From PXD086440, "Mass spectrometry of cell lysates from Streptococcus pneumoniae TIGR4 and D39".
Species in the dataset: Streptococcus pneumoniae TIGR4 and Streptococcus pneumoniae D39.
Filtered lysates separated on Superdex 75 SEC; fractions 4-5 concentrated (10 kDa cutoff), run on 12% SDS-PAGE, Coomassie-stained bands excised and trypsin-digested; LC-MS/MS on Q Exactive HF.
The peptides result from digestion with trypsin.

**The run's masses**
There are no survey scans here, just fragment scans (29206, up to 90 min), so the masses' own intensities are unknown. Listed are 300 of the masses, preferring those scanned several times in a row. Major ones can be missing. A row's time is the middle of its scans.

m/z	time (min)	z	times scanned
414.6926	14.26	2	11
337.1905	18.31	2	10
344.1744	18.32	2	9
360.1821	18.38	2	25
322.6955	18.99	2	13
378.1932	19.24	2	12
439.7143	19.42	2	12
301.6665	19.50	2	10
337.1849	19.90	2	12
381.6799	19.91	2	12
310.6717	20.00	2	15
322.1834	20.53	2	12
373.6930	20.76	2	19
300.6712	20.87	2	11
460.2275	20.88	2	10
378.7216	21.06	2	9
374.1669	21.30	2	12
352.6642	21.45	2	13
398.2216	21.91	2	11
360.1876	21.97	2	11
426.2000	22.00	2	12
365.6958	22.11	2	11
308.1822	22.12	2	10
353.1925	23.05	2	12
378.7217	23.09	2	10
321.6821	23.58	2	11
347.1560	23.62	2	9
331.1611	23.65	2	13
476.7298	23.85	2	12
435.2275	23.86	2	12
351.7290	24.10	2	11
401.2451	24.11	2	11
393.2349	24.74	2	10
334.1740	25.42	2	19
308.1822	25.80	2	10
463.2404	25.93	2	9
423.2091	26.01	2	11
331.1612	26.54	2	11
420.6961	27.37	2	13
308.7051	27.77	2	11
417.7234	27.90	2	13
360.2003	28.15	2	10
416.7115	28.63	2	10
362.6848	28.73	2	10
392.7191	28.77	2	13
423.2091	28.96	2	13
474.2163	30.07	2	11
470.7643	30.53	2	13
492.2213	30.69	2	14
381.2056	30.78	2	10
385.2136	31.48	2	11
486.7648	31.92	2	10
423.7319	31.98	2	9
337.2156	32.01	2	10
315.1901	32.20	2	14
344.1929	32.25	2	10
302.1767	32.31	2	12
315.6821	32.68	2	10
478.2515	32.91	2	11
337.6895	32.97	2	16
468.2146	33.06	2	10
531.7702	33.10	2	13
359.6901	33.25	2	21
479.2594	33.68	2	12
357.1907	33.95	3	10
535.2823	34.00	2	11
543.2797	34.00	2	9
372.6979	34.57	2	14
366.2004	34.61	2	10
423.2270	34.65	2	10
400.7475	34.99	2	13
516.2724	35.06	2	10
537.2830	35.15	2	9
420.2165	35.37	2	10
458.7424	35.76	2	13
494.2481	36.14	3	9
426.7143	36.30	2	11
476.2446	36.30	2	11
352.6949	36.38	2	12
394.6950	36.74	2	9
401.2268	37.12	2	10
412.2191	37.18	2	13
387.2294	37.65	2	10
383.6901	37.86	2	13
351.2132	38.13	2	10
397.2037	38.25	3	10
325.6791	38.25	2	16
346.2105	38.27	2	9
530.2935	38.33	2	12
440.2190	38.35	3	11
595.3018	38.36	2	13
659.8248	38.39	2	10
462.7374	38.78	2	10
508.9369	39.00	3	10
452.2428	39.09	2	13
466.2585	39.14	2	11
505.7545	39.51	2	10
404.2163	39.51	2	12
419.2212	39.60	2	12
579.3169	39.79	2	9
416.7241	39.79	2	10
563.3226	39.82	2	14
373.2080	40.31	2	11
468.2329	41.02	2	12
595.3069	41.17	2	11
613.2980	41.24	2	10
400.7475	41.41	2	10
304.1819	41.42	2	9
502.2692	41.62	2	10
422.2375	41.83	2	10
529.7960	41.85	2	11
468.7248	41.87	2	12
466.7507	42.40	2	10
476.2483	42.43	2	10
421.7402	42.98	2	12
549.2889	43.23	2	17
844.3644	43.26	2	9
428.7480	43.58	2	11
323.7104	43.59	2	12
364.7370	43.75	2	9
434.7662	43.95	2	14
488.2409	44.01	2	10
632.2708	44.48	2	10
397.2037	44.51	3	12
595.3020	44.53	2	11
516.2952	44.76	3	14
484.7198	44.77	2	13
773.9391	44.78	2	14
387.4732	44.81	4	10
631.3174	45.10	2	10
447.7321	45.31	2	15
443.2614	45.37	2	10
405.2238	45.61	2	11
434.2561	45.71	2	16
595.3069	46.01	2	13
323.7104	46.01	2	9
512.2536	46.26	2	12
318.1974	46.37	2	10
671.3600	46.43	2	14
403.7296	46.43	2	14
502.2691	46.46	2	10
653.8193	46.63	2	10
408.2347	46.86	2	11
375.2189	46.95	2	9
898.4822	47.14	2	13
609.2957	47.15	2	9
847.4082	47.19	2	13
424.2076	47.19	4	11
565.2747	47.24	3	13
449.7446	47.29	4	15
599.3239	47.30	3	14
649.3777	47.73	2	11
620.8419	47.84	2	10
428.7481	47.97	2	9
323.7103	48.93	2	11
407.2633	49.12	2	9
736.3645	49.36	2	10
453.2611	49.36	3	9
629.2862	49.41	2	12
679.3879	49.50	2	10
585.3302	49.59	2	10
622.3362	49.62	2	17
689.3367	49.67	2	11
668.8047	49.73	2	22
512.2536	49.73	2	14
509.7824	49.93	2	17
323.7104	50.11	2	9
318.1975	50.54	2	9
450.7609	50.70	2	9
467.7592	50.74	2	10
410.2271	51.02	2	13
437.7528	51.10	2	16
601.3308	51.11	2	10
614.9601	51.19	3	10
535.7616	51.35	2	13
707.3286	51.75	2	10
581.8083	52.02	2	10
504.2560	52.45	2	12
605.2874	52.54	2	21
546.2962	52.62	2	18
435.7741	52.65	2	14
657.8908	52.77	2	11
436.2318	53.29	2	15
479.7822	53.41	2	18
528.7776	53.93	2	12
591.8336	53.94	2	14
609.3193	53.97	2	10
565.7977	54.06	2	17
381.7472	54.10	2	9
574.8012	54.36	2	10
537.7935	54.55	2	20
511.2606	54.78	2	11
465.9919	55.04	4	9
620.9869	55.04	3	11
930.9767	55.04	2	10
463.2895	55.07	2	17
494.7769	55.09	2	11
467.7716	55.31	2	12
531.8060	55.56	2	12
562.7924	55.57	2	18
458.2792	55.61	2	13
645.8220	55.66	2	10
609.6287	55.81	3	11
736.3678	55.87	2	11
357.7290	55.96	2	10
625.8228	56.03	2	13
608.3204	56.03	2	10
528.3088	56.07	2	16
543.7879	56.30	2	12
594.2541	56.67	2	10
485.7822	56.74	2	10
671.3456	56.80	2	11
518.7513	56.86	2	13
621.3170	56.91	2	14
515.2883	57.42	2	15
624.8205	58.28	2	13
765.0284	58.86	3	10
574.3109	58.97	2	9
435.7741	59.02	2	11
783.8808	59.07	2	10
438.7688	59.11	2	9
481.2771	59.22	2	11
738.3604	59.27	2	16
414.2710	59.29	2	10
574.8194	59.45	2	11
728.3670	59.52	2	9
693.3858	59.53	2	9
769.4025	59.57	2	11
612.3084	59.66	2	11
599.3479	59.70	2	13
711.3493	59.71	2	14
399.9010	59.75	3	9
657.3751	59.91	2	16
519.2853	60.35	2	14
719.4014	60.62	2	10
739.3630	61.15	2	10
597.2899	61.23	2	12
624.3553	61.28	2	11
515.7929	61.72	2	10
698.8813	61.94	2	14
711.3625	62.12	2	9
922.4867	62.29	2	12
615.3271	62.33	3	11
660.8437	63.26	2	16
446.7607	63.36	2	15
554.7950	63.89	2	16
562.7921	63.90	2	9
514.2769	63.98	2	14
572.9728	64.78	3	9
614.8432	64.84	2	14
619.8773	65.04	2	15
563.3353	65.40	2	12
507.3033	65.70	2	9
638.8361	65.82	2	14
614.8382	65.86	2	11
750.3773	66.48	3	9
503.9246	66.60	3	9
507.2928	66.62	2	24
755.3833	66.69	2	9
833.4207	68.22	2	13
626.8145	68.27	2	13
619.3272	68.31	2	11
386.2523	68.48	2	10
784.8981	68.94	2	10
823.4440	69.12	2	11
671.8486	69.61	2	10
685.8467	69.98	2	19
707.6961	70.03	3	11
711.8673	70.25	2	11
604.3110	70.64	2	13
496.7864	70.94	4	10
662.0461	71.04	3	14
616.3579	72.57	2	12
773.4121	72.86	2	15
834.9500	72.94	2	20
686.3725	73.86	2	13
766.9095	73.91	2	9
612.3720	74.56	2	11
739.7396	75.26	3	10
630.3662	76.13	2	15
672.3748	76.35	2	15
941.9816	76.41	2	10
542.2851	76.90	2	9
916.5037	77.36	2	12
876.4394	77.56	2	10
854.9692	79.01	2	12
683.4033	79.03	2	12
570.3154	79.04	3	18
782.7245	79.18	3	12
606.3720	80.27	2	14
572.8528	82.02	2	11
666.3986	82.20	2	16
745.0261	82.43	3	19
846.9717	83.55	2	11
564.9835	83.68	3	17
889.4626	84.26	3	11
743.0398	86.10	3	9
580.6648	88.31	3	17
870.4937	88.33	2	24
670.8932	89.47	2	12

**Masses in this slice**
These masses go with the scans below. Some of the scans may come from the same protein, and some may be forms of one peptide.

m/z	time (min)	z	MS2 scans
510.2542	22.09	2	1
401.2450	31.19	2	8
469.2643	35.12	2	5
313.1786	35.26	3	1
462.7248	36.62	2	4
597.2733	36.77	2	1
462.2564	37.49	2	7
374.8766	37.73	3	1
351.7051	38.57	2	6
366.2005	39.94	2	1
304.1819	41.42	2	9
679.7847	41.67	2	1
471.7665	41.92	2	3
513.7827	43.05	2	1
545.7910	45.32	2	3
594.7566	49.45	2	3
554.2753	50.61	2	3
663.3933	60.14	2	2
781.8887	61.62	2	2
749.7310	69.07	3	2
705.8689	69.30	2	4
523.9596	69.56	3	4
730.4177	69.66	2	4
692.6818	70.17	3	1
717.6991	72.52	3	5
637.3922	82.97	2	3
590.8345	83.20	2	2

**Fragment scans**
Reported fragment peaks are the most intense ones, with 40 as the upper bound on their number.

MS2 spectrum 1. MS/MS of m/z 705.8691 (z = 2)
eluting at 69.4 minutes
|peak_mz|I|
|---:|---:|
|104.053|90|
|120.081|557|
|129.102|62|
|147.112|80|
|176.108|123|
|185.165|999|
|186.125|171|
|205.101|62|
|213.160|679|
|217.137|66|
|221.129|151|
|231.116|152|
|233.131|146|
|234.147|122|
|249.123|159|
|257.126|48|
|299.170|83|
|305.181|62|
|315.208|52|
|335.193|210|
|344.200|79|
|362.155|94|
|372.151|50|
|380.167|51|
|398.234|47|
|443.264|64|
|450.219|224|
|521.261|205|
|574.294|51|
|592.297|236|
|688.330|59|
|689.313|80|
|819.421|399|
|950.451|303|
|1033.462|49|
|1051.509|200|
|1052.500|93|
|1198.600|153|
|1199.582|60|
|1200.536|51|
Peptide matches:
* VLFTMINAADTSK, 0.99
Source protein: Iron-compound ABC transporter, iron compound-binding protein (SPD_0915, A0A0H2ZRN8)
Peak assignments: 104.05 is Imm-M | 120.08 is Imm-F | 129.10 is y1-H2O | 147.11 is y1 | 185.17 is a2 | 213.16 is b2 | 221.13 is int. FT-CO | 234.15 is y2 | 249.12 is int. FT | 257.13 is int. NAA | 299.17 is int. INA | 335.19 is y3 | 362.16 is int. FTM-H2O | 372.15 is int. NAAD | 380.17 is int. FTM | 443.26 is b4-H2O | 450.22 is y4 | 521.26 is y5 | 574.29 is y6-H2O | 592.30 is y6 | 688.33 is y7-H2O | 689.31 is y7-NH3 | 819.42 is y8 | 950.45 is y9 | 1051.51 is y10 | 1198.60 is y11

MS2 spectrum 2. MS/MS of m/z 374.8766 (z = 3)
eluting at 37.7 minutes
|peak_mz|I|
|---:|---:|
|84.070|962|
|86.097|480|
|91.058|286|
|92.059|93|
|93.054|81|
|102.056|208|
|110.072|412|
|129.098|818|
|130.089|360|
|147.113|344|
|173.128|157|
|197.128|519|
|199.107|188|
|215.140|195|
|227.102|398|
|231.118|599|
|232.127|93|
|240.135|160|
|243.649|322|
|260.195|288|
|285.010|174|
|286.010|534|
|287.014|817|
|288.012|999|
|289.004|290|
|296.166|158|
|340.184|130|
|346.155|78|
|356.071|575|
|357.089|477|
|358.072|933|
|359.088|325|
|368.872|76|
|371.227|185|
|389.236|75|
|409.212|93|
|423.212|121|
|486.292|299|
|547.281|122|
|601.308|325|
Peptide matches:
* ELEKHPEIK, 0.95
Source protein: Iron-compound ABC transporter, iron compound-binding protein (SPD_0915, A0A0H2ZRN8)
Peak assignments: 86.10 is Imm-L/I | 102.06 is a1 | 110.07 is Imm-H | 130.09 is y1-NH3 | 147.11 is y1 | 215.14 is a2 | 243.65 is y4^2 | 260.20 is y2 | 340.18 is int. PEI | 368.87 is prec-H2O^3 | 371.23 is y3-H2O | 389.24 is y3 | 423.21 is b7-H2O^2 | 486.29 is y4

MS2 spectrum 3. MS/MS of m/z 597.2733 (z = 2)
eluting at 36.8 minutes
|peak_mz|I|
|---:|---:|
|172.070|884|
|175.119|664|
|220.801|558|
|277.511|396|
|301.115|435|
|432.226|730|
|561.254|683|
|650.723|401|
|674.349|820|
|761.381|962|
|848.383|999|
Peptide matches:
* GNSSSSLEQER, 0.99
Source protein: Regulatory protein MsrR (psr, A0A0H2ZMX3)
Peak assignments: 172.07 is b2 | 175.12 is y1 | 432.23 is y3 | 561.25 is y4 | 674.35 is y5 | 761.38 is y6

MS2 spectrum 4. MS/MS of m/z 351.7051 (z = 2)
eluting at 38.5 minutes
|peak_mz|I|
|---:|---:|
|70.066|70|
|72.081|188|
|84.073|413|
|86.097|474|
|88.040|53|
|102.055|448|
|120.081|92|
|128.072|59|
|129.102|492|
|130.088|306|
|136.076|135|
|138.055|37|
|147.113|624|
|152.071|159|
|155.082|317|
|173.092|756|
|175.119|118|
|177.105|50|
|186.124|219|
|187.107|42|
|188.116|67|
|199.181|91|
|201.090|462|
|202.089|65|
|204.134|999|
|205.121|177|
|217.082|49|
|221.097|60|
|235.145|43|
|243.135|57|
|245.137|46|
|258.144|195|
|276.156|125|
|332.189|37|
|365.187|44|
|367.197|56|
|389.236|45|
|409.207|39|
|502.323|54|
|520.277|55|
Peptide matches: unassigned

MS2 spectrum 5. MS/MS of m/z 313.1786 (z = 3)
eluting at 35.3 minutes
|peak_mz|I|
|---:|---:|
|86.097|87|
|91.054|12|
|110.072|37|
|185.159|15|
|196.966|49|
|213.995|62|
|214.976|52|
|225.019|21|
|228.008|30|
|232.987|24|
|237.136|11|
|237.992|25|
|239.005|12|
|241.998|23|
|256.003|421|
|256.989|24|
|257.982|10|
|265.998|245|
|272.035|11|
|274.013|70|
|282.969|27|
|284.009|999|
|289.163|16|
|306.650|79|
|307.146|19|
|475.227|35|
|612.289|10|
Peptide matches:
* IIVHGENR, 0.90
Source protein: Biotin carboxylase (accC, A0A0H2ZNI3)
Peak assignments: 86.10 is Imm-L/I | 110.07 is Imm-H | 289.16 is y2 | 306.65 is y5^2 | 475.23 is y4 | 612.29 is y5

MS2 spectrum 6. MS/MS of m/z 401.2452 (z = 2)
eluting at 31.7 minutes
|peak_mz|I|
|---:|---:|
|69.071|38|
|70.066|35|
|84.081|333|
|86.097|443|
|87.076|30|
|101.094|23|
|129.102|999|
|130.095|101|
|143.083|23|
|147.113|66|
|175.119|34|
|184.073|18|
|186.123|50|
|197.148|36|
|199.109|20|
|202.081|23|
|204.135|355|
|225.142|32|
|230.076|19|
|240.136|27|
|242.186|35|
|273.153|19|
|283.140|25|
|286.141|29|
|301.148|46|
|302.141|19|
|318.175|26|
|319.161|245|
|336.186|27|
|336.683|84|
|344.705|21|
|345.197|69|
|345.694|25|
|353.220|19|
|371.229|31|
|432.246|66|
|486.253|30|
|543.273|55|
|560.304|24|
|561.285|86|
Peptide matches:
* IKELNGK, 0.98
Source protein: Iron-compound ABC transporter, iron compound-binding protein (SPD_0915, A0A0H2ZRN8)
Peak assignments: 84.08 is Imm-K-NH3 | 86.10 is Imm-L/I | 129.10 is y1-H2O | 147.11 is y1 | 186.12 is y2-H2O | 204.14 is y2 | 242.19 is b2 | 301.15 is y3-NH3 | 318.18 is y3 | 336.19 is y6-NH3^2 | 344.71 is y6^2 | 353.22 is b3-H2O | 371.23 is b3 | 543.27 is y5-NH3 | 560.30 is y5

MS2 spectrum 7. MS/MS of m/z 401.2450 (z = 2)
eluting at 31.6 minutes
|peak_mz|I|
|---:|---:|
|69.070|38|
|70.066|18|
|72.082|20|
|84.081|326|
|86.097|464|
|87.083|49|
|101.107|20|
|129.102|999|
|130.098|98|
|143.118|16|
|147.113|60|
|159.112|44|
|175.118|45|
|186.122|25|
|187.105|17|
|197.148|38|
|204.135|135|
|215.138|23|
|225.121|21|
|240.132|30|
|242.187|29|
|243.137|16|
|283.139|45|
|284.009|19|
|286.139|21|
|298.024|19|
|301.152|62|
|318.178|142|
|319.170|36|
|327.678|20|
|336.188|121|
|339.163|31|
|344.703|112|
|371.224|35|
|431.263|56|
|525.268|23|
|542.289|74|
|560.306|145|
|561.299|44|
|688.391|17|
Same precursor as scan 6 and at about the same time. Shared peaks include scan 6's b2, b3, y1, y2, y3, y5 and y6^2.
Peptide matches:
* IKELNGK, 0.99
Source protein: Iron-compound ABC transporter, iron compound-binding protein (SPD_0915, A0A0H2ZRN8)
Peak assignments: 84.08 is Imm-K-NH3 | 86.10 is Imm-L/I | 101.11 is Imm-K | 129.10 is y1-H2O | 147.11 is y1 | 186.12 is y2-H2O | 187.11 is y2-NH3 | 204.14 is y2 | 242.19 is b2 | 301.15 is y3-NH3 | 318.18 is y3 | 336.19 is y6-NH3^2 | 344.70 is y6^2 | 371.22 is b3 | 431.26 is y4 | 542.29 is y5-H2O | 560.31 is y5 | 688.39 is y6

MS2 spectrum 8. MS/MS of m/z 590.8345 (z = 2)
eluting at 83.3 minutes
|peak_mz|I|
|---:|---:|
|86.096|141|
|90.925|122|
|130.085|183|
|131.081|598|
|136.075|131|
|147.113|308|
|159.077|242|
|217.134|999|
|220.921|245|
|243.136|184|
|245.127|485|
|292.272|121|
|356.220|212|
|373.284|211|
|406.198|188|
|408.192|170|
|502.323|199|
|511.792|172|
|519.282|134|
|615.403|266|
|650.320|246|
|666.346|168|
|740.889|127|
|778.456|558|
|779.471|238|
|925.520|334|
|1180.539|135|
Peptide matches:
* SAPFYLELLK, 0.99
Source protein: Cof family protein (SP_1291, A0A0H2UQI8)
Peak assignments: 86.10 is Imm-L/I | 130.09 is y1-NH3 | 131.08 is a2 | 136.08 is Imm-Y | 147.11 is y1 | 159.08 is b2 | 217.13 is int. PF-CO | 243.14 is int. LE | 245.13 is int. PF | 356.22 is int. LEL | 373.28 is y3 | 406.20 is int. YLE | 408.19 is int. PFY | 502.32 is y4 | 511.79 is y8^2 | 519.28 is int. YLEL | 615.40 is y5 | 650.32 is int. PFYLE | 778.46 is y6

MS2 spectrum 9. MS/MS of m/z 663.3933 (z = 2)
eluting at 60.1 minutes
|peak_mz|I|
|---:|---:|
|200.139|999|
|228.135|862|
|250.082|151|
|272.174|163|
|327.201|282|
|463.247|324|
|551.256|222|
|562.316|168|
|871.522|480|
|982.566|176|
Peptide matches:
* NLVQPIVVGTGTK, 0.45
* NIVQPIVVGTGTK, 0.45
Source protein: Penicillin-binding protein 2x (pbpX, P14677)
Peak assignments, assuming the first: 200.14 is a2 | 228.14 is b2 | 327.20 is b3 | 463.25 is y5 | 562.32 is y6 | 871.52 is y9

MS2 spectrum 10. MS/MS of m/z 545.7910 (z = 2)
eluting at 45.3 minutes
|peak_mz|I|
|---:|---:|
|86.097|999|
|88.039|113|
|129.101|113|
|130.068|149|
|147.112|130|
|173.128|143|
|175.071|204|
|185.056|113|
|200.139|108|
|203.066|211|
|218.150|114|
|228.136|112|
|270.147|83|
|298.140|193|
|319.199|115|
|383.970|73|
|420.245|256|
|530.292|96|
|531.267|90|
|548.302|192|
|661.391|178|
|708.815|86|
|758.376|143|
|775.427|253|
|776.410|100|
Peptide matches:
* DSLNLQTTAK, 0.99
Source protein: Penicillin-binding protein 2x (pbpX, P14677)
Peak assignments: 86.10 is Imm-L/I | 88.04 is a1 | 129.10 is y1-H2O | 147.11 is y1 | 175.07 is a2 | 185.06 is b2-H2O | 200.14 is y2-H2O | 203.07 is b2 | 218.15 is y2 | 228.14 is int. LN | 298.14 is b3-H2O | 319.20 is y3 | 420.25 is y4 | 530.29 is y5-H2O | 531.27 is y5-NH3 | 548.30 is y5 | 661.39 is y6 | 775.43 is y7

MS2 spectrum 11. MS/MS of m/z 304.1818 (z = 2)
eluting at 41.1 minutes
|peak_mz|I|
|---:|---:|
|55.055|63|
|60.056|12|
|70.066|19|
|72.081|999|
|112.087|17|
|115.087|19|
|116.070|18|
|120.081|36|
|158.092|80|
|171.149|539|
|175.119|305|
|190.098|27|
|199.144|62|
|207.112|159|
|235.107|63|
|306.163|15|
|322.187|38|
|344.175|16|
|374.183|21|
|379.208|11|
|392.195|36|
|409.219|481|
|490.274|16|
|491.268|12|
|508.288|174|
Peptide matches: no reliable match

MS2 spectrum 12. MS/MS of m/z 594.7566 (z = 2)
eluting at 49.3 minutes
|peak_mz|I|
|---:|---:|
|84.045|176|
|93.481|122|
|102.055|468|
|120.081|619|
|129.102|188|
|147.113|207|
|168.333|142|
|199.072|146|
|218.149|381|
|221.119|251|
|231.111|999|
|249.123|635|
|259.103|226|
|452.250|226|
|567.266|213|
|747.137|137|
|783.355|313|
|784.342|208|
Peptide matches:
* EFESEDSFAK, 0.99
Source protein: Iron-compound ABC transporter, iron compound-binding protein (SPD_0915, A0A0H2ZRN8)
Peak assignments: 84.05 is Imm-E-H2O | 102.06 is a1 | 120.08 is Imm-F | 129.10 is y1-H2O | 147.11 is y1 | 218.15 is y2 | 249.12 is a2 | 259.10 is b2-H2O | 452.25 is y4 | 567.27 is y5 | 783.36 is y7

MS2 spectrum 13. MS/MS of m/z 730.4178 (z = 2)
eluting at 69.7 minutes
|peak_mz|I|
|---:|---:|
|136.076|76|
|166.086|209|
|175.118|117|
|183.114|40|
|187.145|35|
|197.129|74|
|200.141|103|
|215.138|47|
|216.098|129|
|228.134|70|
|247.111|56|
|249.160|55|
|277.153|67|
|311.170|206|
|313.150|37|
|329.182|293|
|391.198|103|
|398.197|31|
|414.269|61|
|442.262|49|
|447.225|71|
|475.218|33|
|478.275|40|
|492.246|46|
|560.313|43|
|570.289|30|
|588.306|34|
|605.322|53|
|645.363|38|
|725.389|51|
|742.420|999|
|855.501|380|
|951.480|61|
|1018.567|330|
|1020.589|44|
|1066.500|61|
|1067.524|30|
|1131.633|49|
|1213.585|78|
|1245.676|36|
Peptide matches:
* ITNLYLPSGGVGLR, 0.99
Source protein: Biotin carboxylase (accC, A0A0H2ZNI3)
Peak assignments: 136.08 is Imm-Y | 175.12 is y1 | 187.15 is a2 | 197.13 is b2-H2O | 215.14 is b2 | 216.10 is int. TN | 228.13 is int. NL | 249.16 is int. LY-CO | 277.15 is int. LY | 311.17 is b3-H2O | 329.18 is b3 | 391.20 is int. NLY | 414.27 is a4 | 442.26 is b4 | 492.25 is int. TNLY | 588.31 is b5-NH3 | 605.32 is b5 | 645.36 is y7 | 725.39 is y8-NH3 | 742.42 is y8 | 855.50 is y9 | 1018.57 is y10 | 1131.63 is y11 | 1245.68 is y12

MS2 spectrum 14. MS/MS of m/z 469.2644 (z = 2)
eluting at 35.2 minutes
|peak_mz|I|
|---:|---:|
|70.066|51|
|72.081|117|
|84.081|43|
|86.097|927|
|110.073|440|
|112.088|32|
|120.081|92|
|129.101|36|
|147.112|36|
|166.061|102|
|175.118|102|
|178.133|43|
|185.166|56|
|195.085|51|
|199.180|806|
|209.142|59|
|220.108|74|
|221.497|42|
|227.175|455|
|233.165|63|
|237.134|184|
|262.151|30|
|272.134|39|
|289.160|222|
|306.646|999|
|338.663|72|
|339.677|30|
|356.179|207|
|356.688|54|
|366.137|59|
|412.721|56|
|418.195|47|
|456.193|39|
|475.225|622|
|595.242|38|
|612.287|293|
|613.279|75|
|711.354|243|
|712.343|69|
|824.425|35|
Same neutral mass as scan 5, in a different charge state and at about the same time. Shared peaks include that scan's y2, y4, y5 and y5^2.
Peptide matches:
* IIVHGENR, 0.99
Source protein: Biotin carboxylase (accC, A0A0H2ZNI3)
Peak assignments: 72.08 is Imm-V | 86.10 is Imm-L/I | 110.07 is Imm-H | 112.09 is Imm-R-NH3 | 175.12 is y1 | 195.09 is int. HG | 199.18 is a2 | 227.18 is b2 | 237.13 is int. VH | 272.13 is y2-NH3 | 289.16 is y2 | 306.65 is y5^2 | 356.18 is y6^2 | 412.72 is y7^2 | 475.23 is y4 | 612.29 is y5 | 711.35 is y6 | 824.43 is y7

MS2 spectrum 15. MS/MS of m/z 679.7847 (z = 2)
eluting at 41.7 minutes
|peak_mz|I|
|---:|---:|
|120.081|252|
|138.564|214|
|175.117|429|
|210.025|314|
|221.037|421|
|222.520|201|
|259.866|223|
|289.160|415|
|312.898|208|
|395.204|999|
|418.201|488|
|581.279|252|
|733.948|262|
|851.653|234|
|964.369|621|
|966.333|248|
Peptide matches:
* FRDDDEADYGR, 0.90
Source protein: Regulatory protein MsrR (psr, A0A0H2ZMX3)
Peak assignments: 120.08 is Imm-F | 175.12 is y1 | 395.20 is y3 | 581.28 is y5 | 964.37 is b8

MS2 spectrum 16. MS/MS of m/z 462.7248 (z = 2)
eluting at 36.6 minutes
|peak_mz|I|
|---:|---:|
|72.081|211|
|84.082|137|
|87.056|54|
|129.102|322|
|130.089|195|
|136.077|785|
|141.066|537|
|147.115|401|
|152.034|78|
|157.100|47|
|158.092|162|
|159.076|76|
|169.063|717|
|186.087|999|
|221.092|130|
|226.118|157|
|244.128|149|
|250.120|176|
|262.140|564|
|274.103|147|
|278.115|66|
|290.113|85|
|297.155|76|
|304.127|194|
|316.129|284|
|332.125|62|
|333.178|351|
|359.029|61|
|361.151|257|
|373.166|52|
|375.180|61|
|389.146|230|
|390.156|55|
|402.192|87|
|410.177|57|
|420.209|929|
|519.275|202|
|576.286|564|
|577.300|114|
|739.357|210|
Peptide matches:
* ANYGVSADK, 0.99
Source protein: Iron-compound ABC transporter, iron compound-binding protein (SPD_0915, A0A0H2ZRN8)
Peak assignments: 72.08 is Imm-V | 84.08 is Imm-K-NH3 | 87.06 is Imm-N | 129.10 is y1-H2O | 136.08 is Imm-Y | 141.07 is int. SA-H2O | 147.12 is y1 | 158.09 is a2 | 159.08 is int. SA | 169.06 is b2-NH3 | 186.09 is b2 | 221.09 is int. YG | 244.13 is y2-H2O | 250.12 is int. NY-CO | 262.14 is y2 | 274.10 is int. SAD | 278.12 is int. NY | 332.13 is b3-NH3 | 333.18 is y3 | 389.15 is b4-NH3 | 402.19 is y4-H2O | 420.21 is y4 | 519.28 is y5 | 739.36 is y7

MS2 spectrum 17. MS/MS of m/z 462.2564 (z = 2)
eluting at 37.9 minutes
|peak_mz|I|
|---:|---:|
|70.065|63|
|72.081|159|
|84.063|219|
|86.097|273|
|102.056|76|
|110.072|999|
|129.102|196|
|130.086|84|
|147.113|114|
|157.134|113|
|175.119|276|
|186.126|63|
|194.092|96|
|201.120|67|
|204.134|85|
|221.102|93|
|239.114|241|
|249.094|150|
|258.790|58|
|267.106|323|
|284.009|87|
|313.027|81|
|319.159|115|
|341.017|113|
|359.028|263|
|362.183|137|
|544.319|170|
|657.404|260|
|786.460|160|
Peptide matches:
* HEIGAAAVR, 0.99
Source protein: Biotin carboxylase (accC, A0A0H2ZNI3)
Peak assignments: 72.08 is Imm-V | 86.10 is Imm-L/I | 102.06 is Imm-E | 110.07 is Imm-H | 175.12 is y1 | 239.11 is a2 | 249.09 is b2-H2O | 267.11 is b2 | 362.18 is b3-H2O | 544.32 is y6 | 657.40 is y7 | 786.46 is y8

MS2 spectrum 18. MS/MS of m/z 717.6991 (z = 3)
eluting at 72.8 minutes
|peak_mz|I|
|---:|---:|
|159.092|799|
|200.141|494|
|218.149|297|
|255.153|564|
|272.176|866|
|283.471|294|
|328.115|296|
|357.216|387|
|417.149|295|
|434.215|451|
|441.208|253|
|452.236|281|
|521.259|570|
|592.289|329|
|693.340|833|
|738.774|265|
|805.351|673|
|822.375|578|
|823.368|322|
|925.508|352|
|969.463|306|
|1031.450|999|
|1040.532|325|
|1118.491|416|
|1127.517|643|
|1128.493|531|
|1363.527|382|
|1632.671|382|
Peptide matches:
* KVEKPDDLVSAFETASSEAK, 0.90
Source protein: Biotin carboxylase (accC, A0A0H2ZNI3)
Peak assignments: 218.15 is y2 | 328.12 is int. PDD | 357.22 is b3 | 521.26 is y5 | 592.29 is y6 | 693.34 is y7 | 805.35 is y8-NH3 | 822.38 is y8 | 925.51 is b8 | 969.46 is y9 | 1127.52 is y11

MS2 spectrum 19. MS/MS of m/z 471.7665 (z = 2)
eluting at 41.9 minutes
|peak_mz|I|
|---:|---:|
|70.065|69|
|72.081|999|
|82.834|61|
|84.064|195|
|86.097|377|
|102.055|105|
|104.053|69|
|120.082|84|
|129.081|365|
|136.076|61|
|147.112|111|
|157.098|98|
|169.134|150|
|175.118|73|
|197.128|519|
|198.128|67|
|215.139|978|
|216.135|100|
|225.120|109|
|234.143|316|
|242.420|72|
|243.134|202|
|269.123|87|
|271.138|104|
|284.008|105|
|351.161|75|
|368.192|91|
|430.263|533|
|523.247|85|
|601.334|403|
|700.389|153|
Peptide matches:
* EIVGNPVSK, 0.99
Source protein: Penicillin-binding protein 2x (pbpX, P14677)
Peak assignments: 70.07 is Imm-P | 72.08 is Imm-V | 86.10 is Imm-L/I | 102.06 is a1 | 147.11 is y1 | 157.10 is int. VG | 169.13 is int. PV-CO | 197.13 is int. PV | 215.14 is a2 | 216.14 is y2-H2O | 225.12 is b2-H2O | 234.14 is y2 | 243.13 is b2 | 269.12 is int. GNP | 271.14 is int. VGN | 368.19 is int. VGNP | 430.26 is y4 | 601.33 is y6 | 700.39 is y7

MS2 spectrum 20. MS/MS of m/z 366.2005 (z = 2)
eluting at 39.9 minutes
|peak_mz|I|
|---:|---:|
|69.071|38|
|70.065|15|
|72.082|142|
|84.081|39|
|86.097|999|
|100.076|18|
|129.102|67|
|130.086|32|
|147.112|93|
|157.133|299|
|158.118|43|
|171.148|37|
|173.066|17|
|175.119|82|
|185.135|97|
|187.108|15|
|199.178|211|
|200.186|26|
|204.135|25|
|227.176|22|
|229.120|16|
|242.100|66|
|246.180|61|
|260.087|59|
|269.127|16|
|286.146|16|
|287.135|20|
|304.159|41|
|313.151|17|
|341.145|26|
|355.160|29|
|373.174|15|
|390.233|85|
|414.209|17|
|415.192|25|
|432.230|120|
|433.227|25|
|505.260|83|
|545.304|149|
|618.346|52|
Peptide matches: unassigned

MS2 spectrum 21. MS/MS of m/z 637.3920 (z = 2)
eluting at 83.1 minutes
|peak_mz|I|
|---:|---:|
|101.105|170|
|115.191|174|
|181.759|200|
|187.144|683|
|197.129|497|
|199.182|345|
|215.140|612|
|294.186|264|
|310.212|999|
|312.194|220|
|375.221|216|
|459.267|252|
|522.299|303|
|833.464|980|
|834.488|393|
Peptide matches:
* ITILPTLFVEK, 0.90
Source protein: Anaerobic ribonucleoside-triphosphate reductase (nrdD, A0A0H2ZR20)
Peak assignments: 187.14 is a2 | 197.13 is b2-H2O | 215.14 is b2 | 310.21 is b3-H2O | 312.19 is int. LPT | 375.22 is y3 | 522.30 is y4 | 833.46 is y7

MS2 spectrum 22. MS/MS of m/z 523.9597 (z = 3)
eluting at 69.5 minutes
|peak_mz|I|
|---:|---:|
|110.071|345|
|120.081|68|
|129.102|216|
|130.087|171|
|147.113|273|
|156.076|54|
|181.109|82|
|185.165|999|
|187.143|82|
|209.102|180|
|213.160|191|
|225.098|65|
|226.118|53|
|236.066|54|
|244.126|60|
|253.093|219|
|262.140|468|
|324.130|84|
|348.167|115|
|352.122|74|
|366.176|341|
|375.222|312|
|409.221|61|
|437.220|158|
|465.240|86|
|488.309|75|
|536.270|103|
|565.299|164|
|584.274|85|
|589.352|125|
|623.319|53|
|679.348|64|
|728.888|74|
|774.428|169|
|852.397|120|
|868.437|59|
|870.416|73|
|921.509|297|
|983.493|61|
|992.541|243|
Peptide matches:
* IVLDHAFGQTILDK, 0.99
Source protein: Iron-compound ABC transporter, iron compound-binding protein (SPD_0915, A0A0H2ZRN8)
Peak assignments: 110.07 is Imm-H | 120.08 is Imm-F | 129.10 is y1-H2O | 130.09 is y1-NH3 | 147.11 is y1 | 181.11 is int. HA-CO | 185.17 is a2 | 209.10 is int. HA | 213.16 is b2 | 225.10 is int. DH-CO | 244.13 is y2-H2O | 253.09 is int. DH | 262.14 is y2 | 324.13 is int. DHA | 366.18 is int. LDH | 375.22 is y3 | 488.31 is y4 | 565.30 is y10^2 | 589.35 is y5 | 679.35 is y12^2 | 728.89 is y13^2 | 774.43 is y7 | 921.51 is y8 | 992.54 is y9

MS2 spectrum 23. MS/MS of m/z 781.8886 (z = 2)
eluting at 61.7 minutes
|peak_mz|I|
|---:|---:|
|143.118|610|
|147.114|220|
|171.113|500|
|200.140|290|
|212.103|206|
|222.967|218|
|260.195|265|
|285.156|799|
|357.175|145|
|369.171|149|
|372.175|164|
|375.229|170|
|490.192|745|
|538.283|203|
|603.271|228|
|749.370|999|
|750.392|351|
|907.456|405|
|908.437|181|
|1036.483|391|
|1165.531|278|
Peptide matches:
* GLNLEEGTPNYDIK, 0.99
Source protein: Anaerobic ribonucleoside-triphosphate reductase (nrdD, A0A0H2ZR20)
Peak assignments: 143.12 is a2 | 147.11 is y1 | 171.11 is b2 | 212.10 is int. PN | 260.20 is y2 | 285.16 is b3 | 357.18 is int. NLE | 372.18 is int. LEE | 375.23 is y3 | 490.19 is int. PNYD | 538.28 is y4 | 749.37 is y6 | 907.46 is y8 | 1036.48 is y9 | 1165.53 is y10

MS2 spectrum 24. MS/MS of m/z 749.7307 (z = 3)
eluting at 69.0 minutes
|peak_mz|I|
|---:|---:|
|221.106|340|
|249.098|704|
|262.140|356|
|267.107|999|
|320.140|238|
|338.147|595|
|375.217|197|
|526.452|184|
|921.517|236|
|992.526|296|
Relative to scan 22, this peptide measures about 677.31 Da heavier. The peaks in common include scan 22's y2, y3, y8 and y9.
Peptide matches:
* EHAPDKIVLDHAFGQTILDK, 0.90
Source protein: Iron-compound ABC transporter, iron compound-binding protein (SPD_0915, A0A0H2ZRN8)
Peak assignments: 249.10 is b2-H2O | 262.14 is y2 | 267.11 is b2 | 320.14 is b3-H2O | 338.15 is b3 | 375.22 is y3 | 921.52 is y8 | 992.53 is y9

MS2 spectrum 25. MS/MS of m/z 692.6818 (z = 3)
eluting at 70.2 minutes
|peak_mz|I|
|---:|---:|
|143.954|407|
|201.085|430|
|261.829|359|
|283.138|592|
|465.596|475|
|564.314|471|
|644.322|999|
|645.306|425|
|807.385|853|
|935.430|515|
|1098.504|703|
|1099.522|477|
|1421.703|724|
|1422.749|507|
Peptide matches:
* EATPANAPILYQYGAFGHR, 0.90
Source protein: Anaerobic ribonucleoside-triphosphate reductase (nrdD, A0A0H2ZR20)
Peak assignments: 201.09 is b2 | 283.14 is int. PAN | 564.31 is int. PANAPI | 644.32 is y6 | 807.39 is y7 | 1098.50 is y9

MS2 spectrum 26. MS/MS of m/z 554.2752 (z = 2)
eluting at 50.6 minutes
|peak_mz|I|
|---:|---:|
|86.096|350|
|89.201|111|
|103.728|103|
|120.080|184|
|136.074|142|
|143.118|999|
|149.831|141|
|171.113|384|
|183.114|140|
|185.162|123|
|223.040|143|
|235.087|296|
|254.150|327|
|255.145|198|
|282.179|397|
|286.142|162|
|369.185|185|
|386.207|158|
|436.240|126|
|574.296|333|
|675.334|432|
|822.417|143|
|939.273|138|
Peptide matches:
* GIDFTTSPNR, 0.99
Source protein: Penicillin-binding protein 2x (pbpX, P14677)
Peak assignments: 86.10 is Imm-L/I | 120.08 is Imm-F | 143.12 is a2 | 171.11 is b2 | 286.14 is b3 | 369.19 is y3-NH3 | 386.21 is y3 | 574.30 is y5 | 675.33 is y6 | 822.42 is y7

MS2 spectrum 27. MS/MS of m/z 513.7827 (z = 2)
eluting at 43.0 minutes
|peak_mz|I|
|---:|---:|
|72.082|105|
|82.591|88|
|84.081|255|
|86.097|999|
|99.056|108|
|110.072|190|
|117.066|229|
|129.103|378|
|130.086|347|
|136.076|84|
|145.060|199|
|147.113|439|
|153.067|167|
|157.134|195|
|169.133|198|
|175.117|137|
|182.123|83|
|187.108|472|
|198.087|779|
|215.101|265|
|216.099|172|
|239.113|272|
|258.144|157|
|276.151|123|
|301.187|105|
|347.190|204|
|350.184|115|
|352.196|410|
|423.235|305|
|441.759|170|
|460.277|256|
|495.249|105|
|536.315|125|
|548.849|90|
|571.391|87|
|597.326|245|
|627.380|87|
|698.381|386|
Peptide matches:
* GSAITHLAEK, 0.99
Source protein: Cof family protein (SP_1291, A0A0H2UQI8)
Peak assignments: 84.08 is Imm-K-NH3 | 86.10 is Imm-L/I | 110.07 is Imm-H | 117.07 is a2 | 129.10 is y1-H2O | 130.09 is y1-NH3 | 145.06 is b2 | 147.11 is y1 | 198.09 is b3-H2O | 216.10 is b3 | 239.11 is int. TH | 258.14 is y2-H2O | 276.15 is y2 | 347.19 is y3 | 352.20 is int. ITH | 423.24 is int. AITH | 441.76 is y8^2 | 460.28 is y4 | 597.33 is y5 | 698.38 is y6

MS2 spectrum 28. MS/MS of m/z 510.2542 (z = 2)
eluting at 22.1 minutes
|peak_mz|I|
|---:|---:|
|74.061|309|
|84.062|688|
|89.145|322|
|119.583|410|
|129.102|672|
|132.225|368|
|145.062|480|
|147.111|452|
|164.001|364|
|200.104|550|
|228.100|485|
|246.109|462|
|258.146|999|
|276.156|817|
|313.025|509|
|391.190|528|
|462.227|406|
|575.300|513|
Peptide matches:
* SGTAQIADEK, 0.99
Source protein: Penicillin-binding protein 2x (pbpX, P14677)
Peak assignments: 74.06 is Imm-T | 129.10 is y1-H2O | 145.06 is b2 | 147.11 is y1 | 200.10 is int. AQ | 228.10 is b3-H2O | 246.11 is b3 | 258.15 is y2-H2O | 276.16 is y2 | 462.23 is y4 | 575.30 is y5

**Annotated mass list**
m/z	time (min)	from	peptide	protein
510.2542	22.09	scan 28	SGTAQIADEK	pbpX
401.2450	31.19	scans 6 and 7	IKELNGK	Iron-compound ABC transporter, iron compound-binding protein (A0A0H2ZRN8)
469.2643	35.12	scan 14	IIVHGENR	accC
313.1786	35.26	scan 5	IIVHGENR	accC
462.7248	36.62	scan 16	ANYGVSADK	Iron-compound ABC transporter, iron compound-binding protein (A0A0H2ZRN8)
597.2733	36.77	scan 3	GNSSSSLEQER	psr
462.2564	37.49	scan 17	HEIGAAAVR	accC
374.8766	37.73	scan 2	ELEKHPEIK	Iron-compound ABC transporter, iron compound-binding protein (A0A0H2ZRN8)
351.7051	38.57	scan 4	not assigned	-
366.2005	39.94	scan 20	not assigned	-
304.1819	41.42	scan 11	not assigned	-
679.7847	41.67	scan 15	FRDDDEADYGR	psr
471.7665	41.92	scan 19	EIVGNPVSK	pbpX
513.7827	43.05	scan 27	GSAITHLAEK	Cof family protein (A0A0H2UQI8)
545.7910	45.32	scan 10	DSLNLQTTAK	pbpX
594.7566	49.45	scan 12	EFESEDSFAK	Iron-compound ABC transporter, iron compound-binding protein (A0A0H2ZRN8)
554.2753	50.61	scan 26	GIDFTTSPNR	pbpX
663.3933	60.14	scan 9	NLVQPIVVGTGTK (I or L uncertain)	pbpX
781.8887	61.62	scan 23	GLNLEEGTPNYDIK	nrdD
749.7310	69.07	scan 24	EHAPDKIVLDHAFGQTILDK	Iron-compound ABC transporter, iron compound-binding protein (A0A0H2ZRN8)
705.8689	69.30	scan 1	VLFTMINAADTSK	Iron-compound ABC transporter, iron compound-binding protein (A0A0H2ZRN8)
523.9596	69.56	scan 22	IVLDHAFGQTILDK	Iron-compound ABC transporter, iron compound-binding protein (A0A0H2ZRN8)
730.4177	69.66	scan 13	ITNLYLPSGGVGLR	accC
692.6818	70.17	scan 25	EATPANAPILYQYGAFGHR	nrdD
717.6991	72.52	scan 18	KVEKPDDLVSAFETASSEAK	accC
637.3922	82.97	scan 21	ITILPTLFVEK	nrdD
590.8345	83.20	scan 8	SAPFYLELLK	Cof family protein (A0A0H2UQI8)

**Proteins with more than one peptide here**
- Scans 1, 2, 6, 7, 12, 16, 22 and 24: 7 peptides of Iron-compound ABC transporter, iron compound-binding protein (SPD_0915, A0A0H2ZRN8). These scans cover residues 34-53, 82-90, 100-106, 193-201, 209-221 and 248-257 of its 341 residues.
- Scans 3 and 15: 2 peptides of Regulatory protein MsrR (psr, A0A0H2ZMX3). These scans cover residues 45-55 and 315-325 of its 424 residues.
- Scans 5, 13, 14, 17 and 18: 4 peptides of Biotin carboxylase (accC, A0A0H2ZNI3). These scans cover residues 170-189, 253-261, 356-369 and 391-398 of its 455 residues.
- Scans 8 and 27: 2 peptides of Cof family protein (SP_1291, A0A0H2UQI8). These scans cover residues 182-191 and 197-206 of its 268 residues.
- Scans 9, 10, 19, 26 and 28: 5 peptides of Penicillin-binding protein 2x (pbpX, P14677). These scans cover residues 177-186, 497-505, 548-557, 616-625 and 656-668 of its 750 residues.
- Scans 21, 23 and 25: 3 peptides of Anaerobic ribonucleoside-triphosphate reductase (nrdD, A0A0H2ZR20). These scans cover residues 8-18, 352-365 and 466-484 of its 735 residues.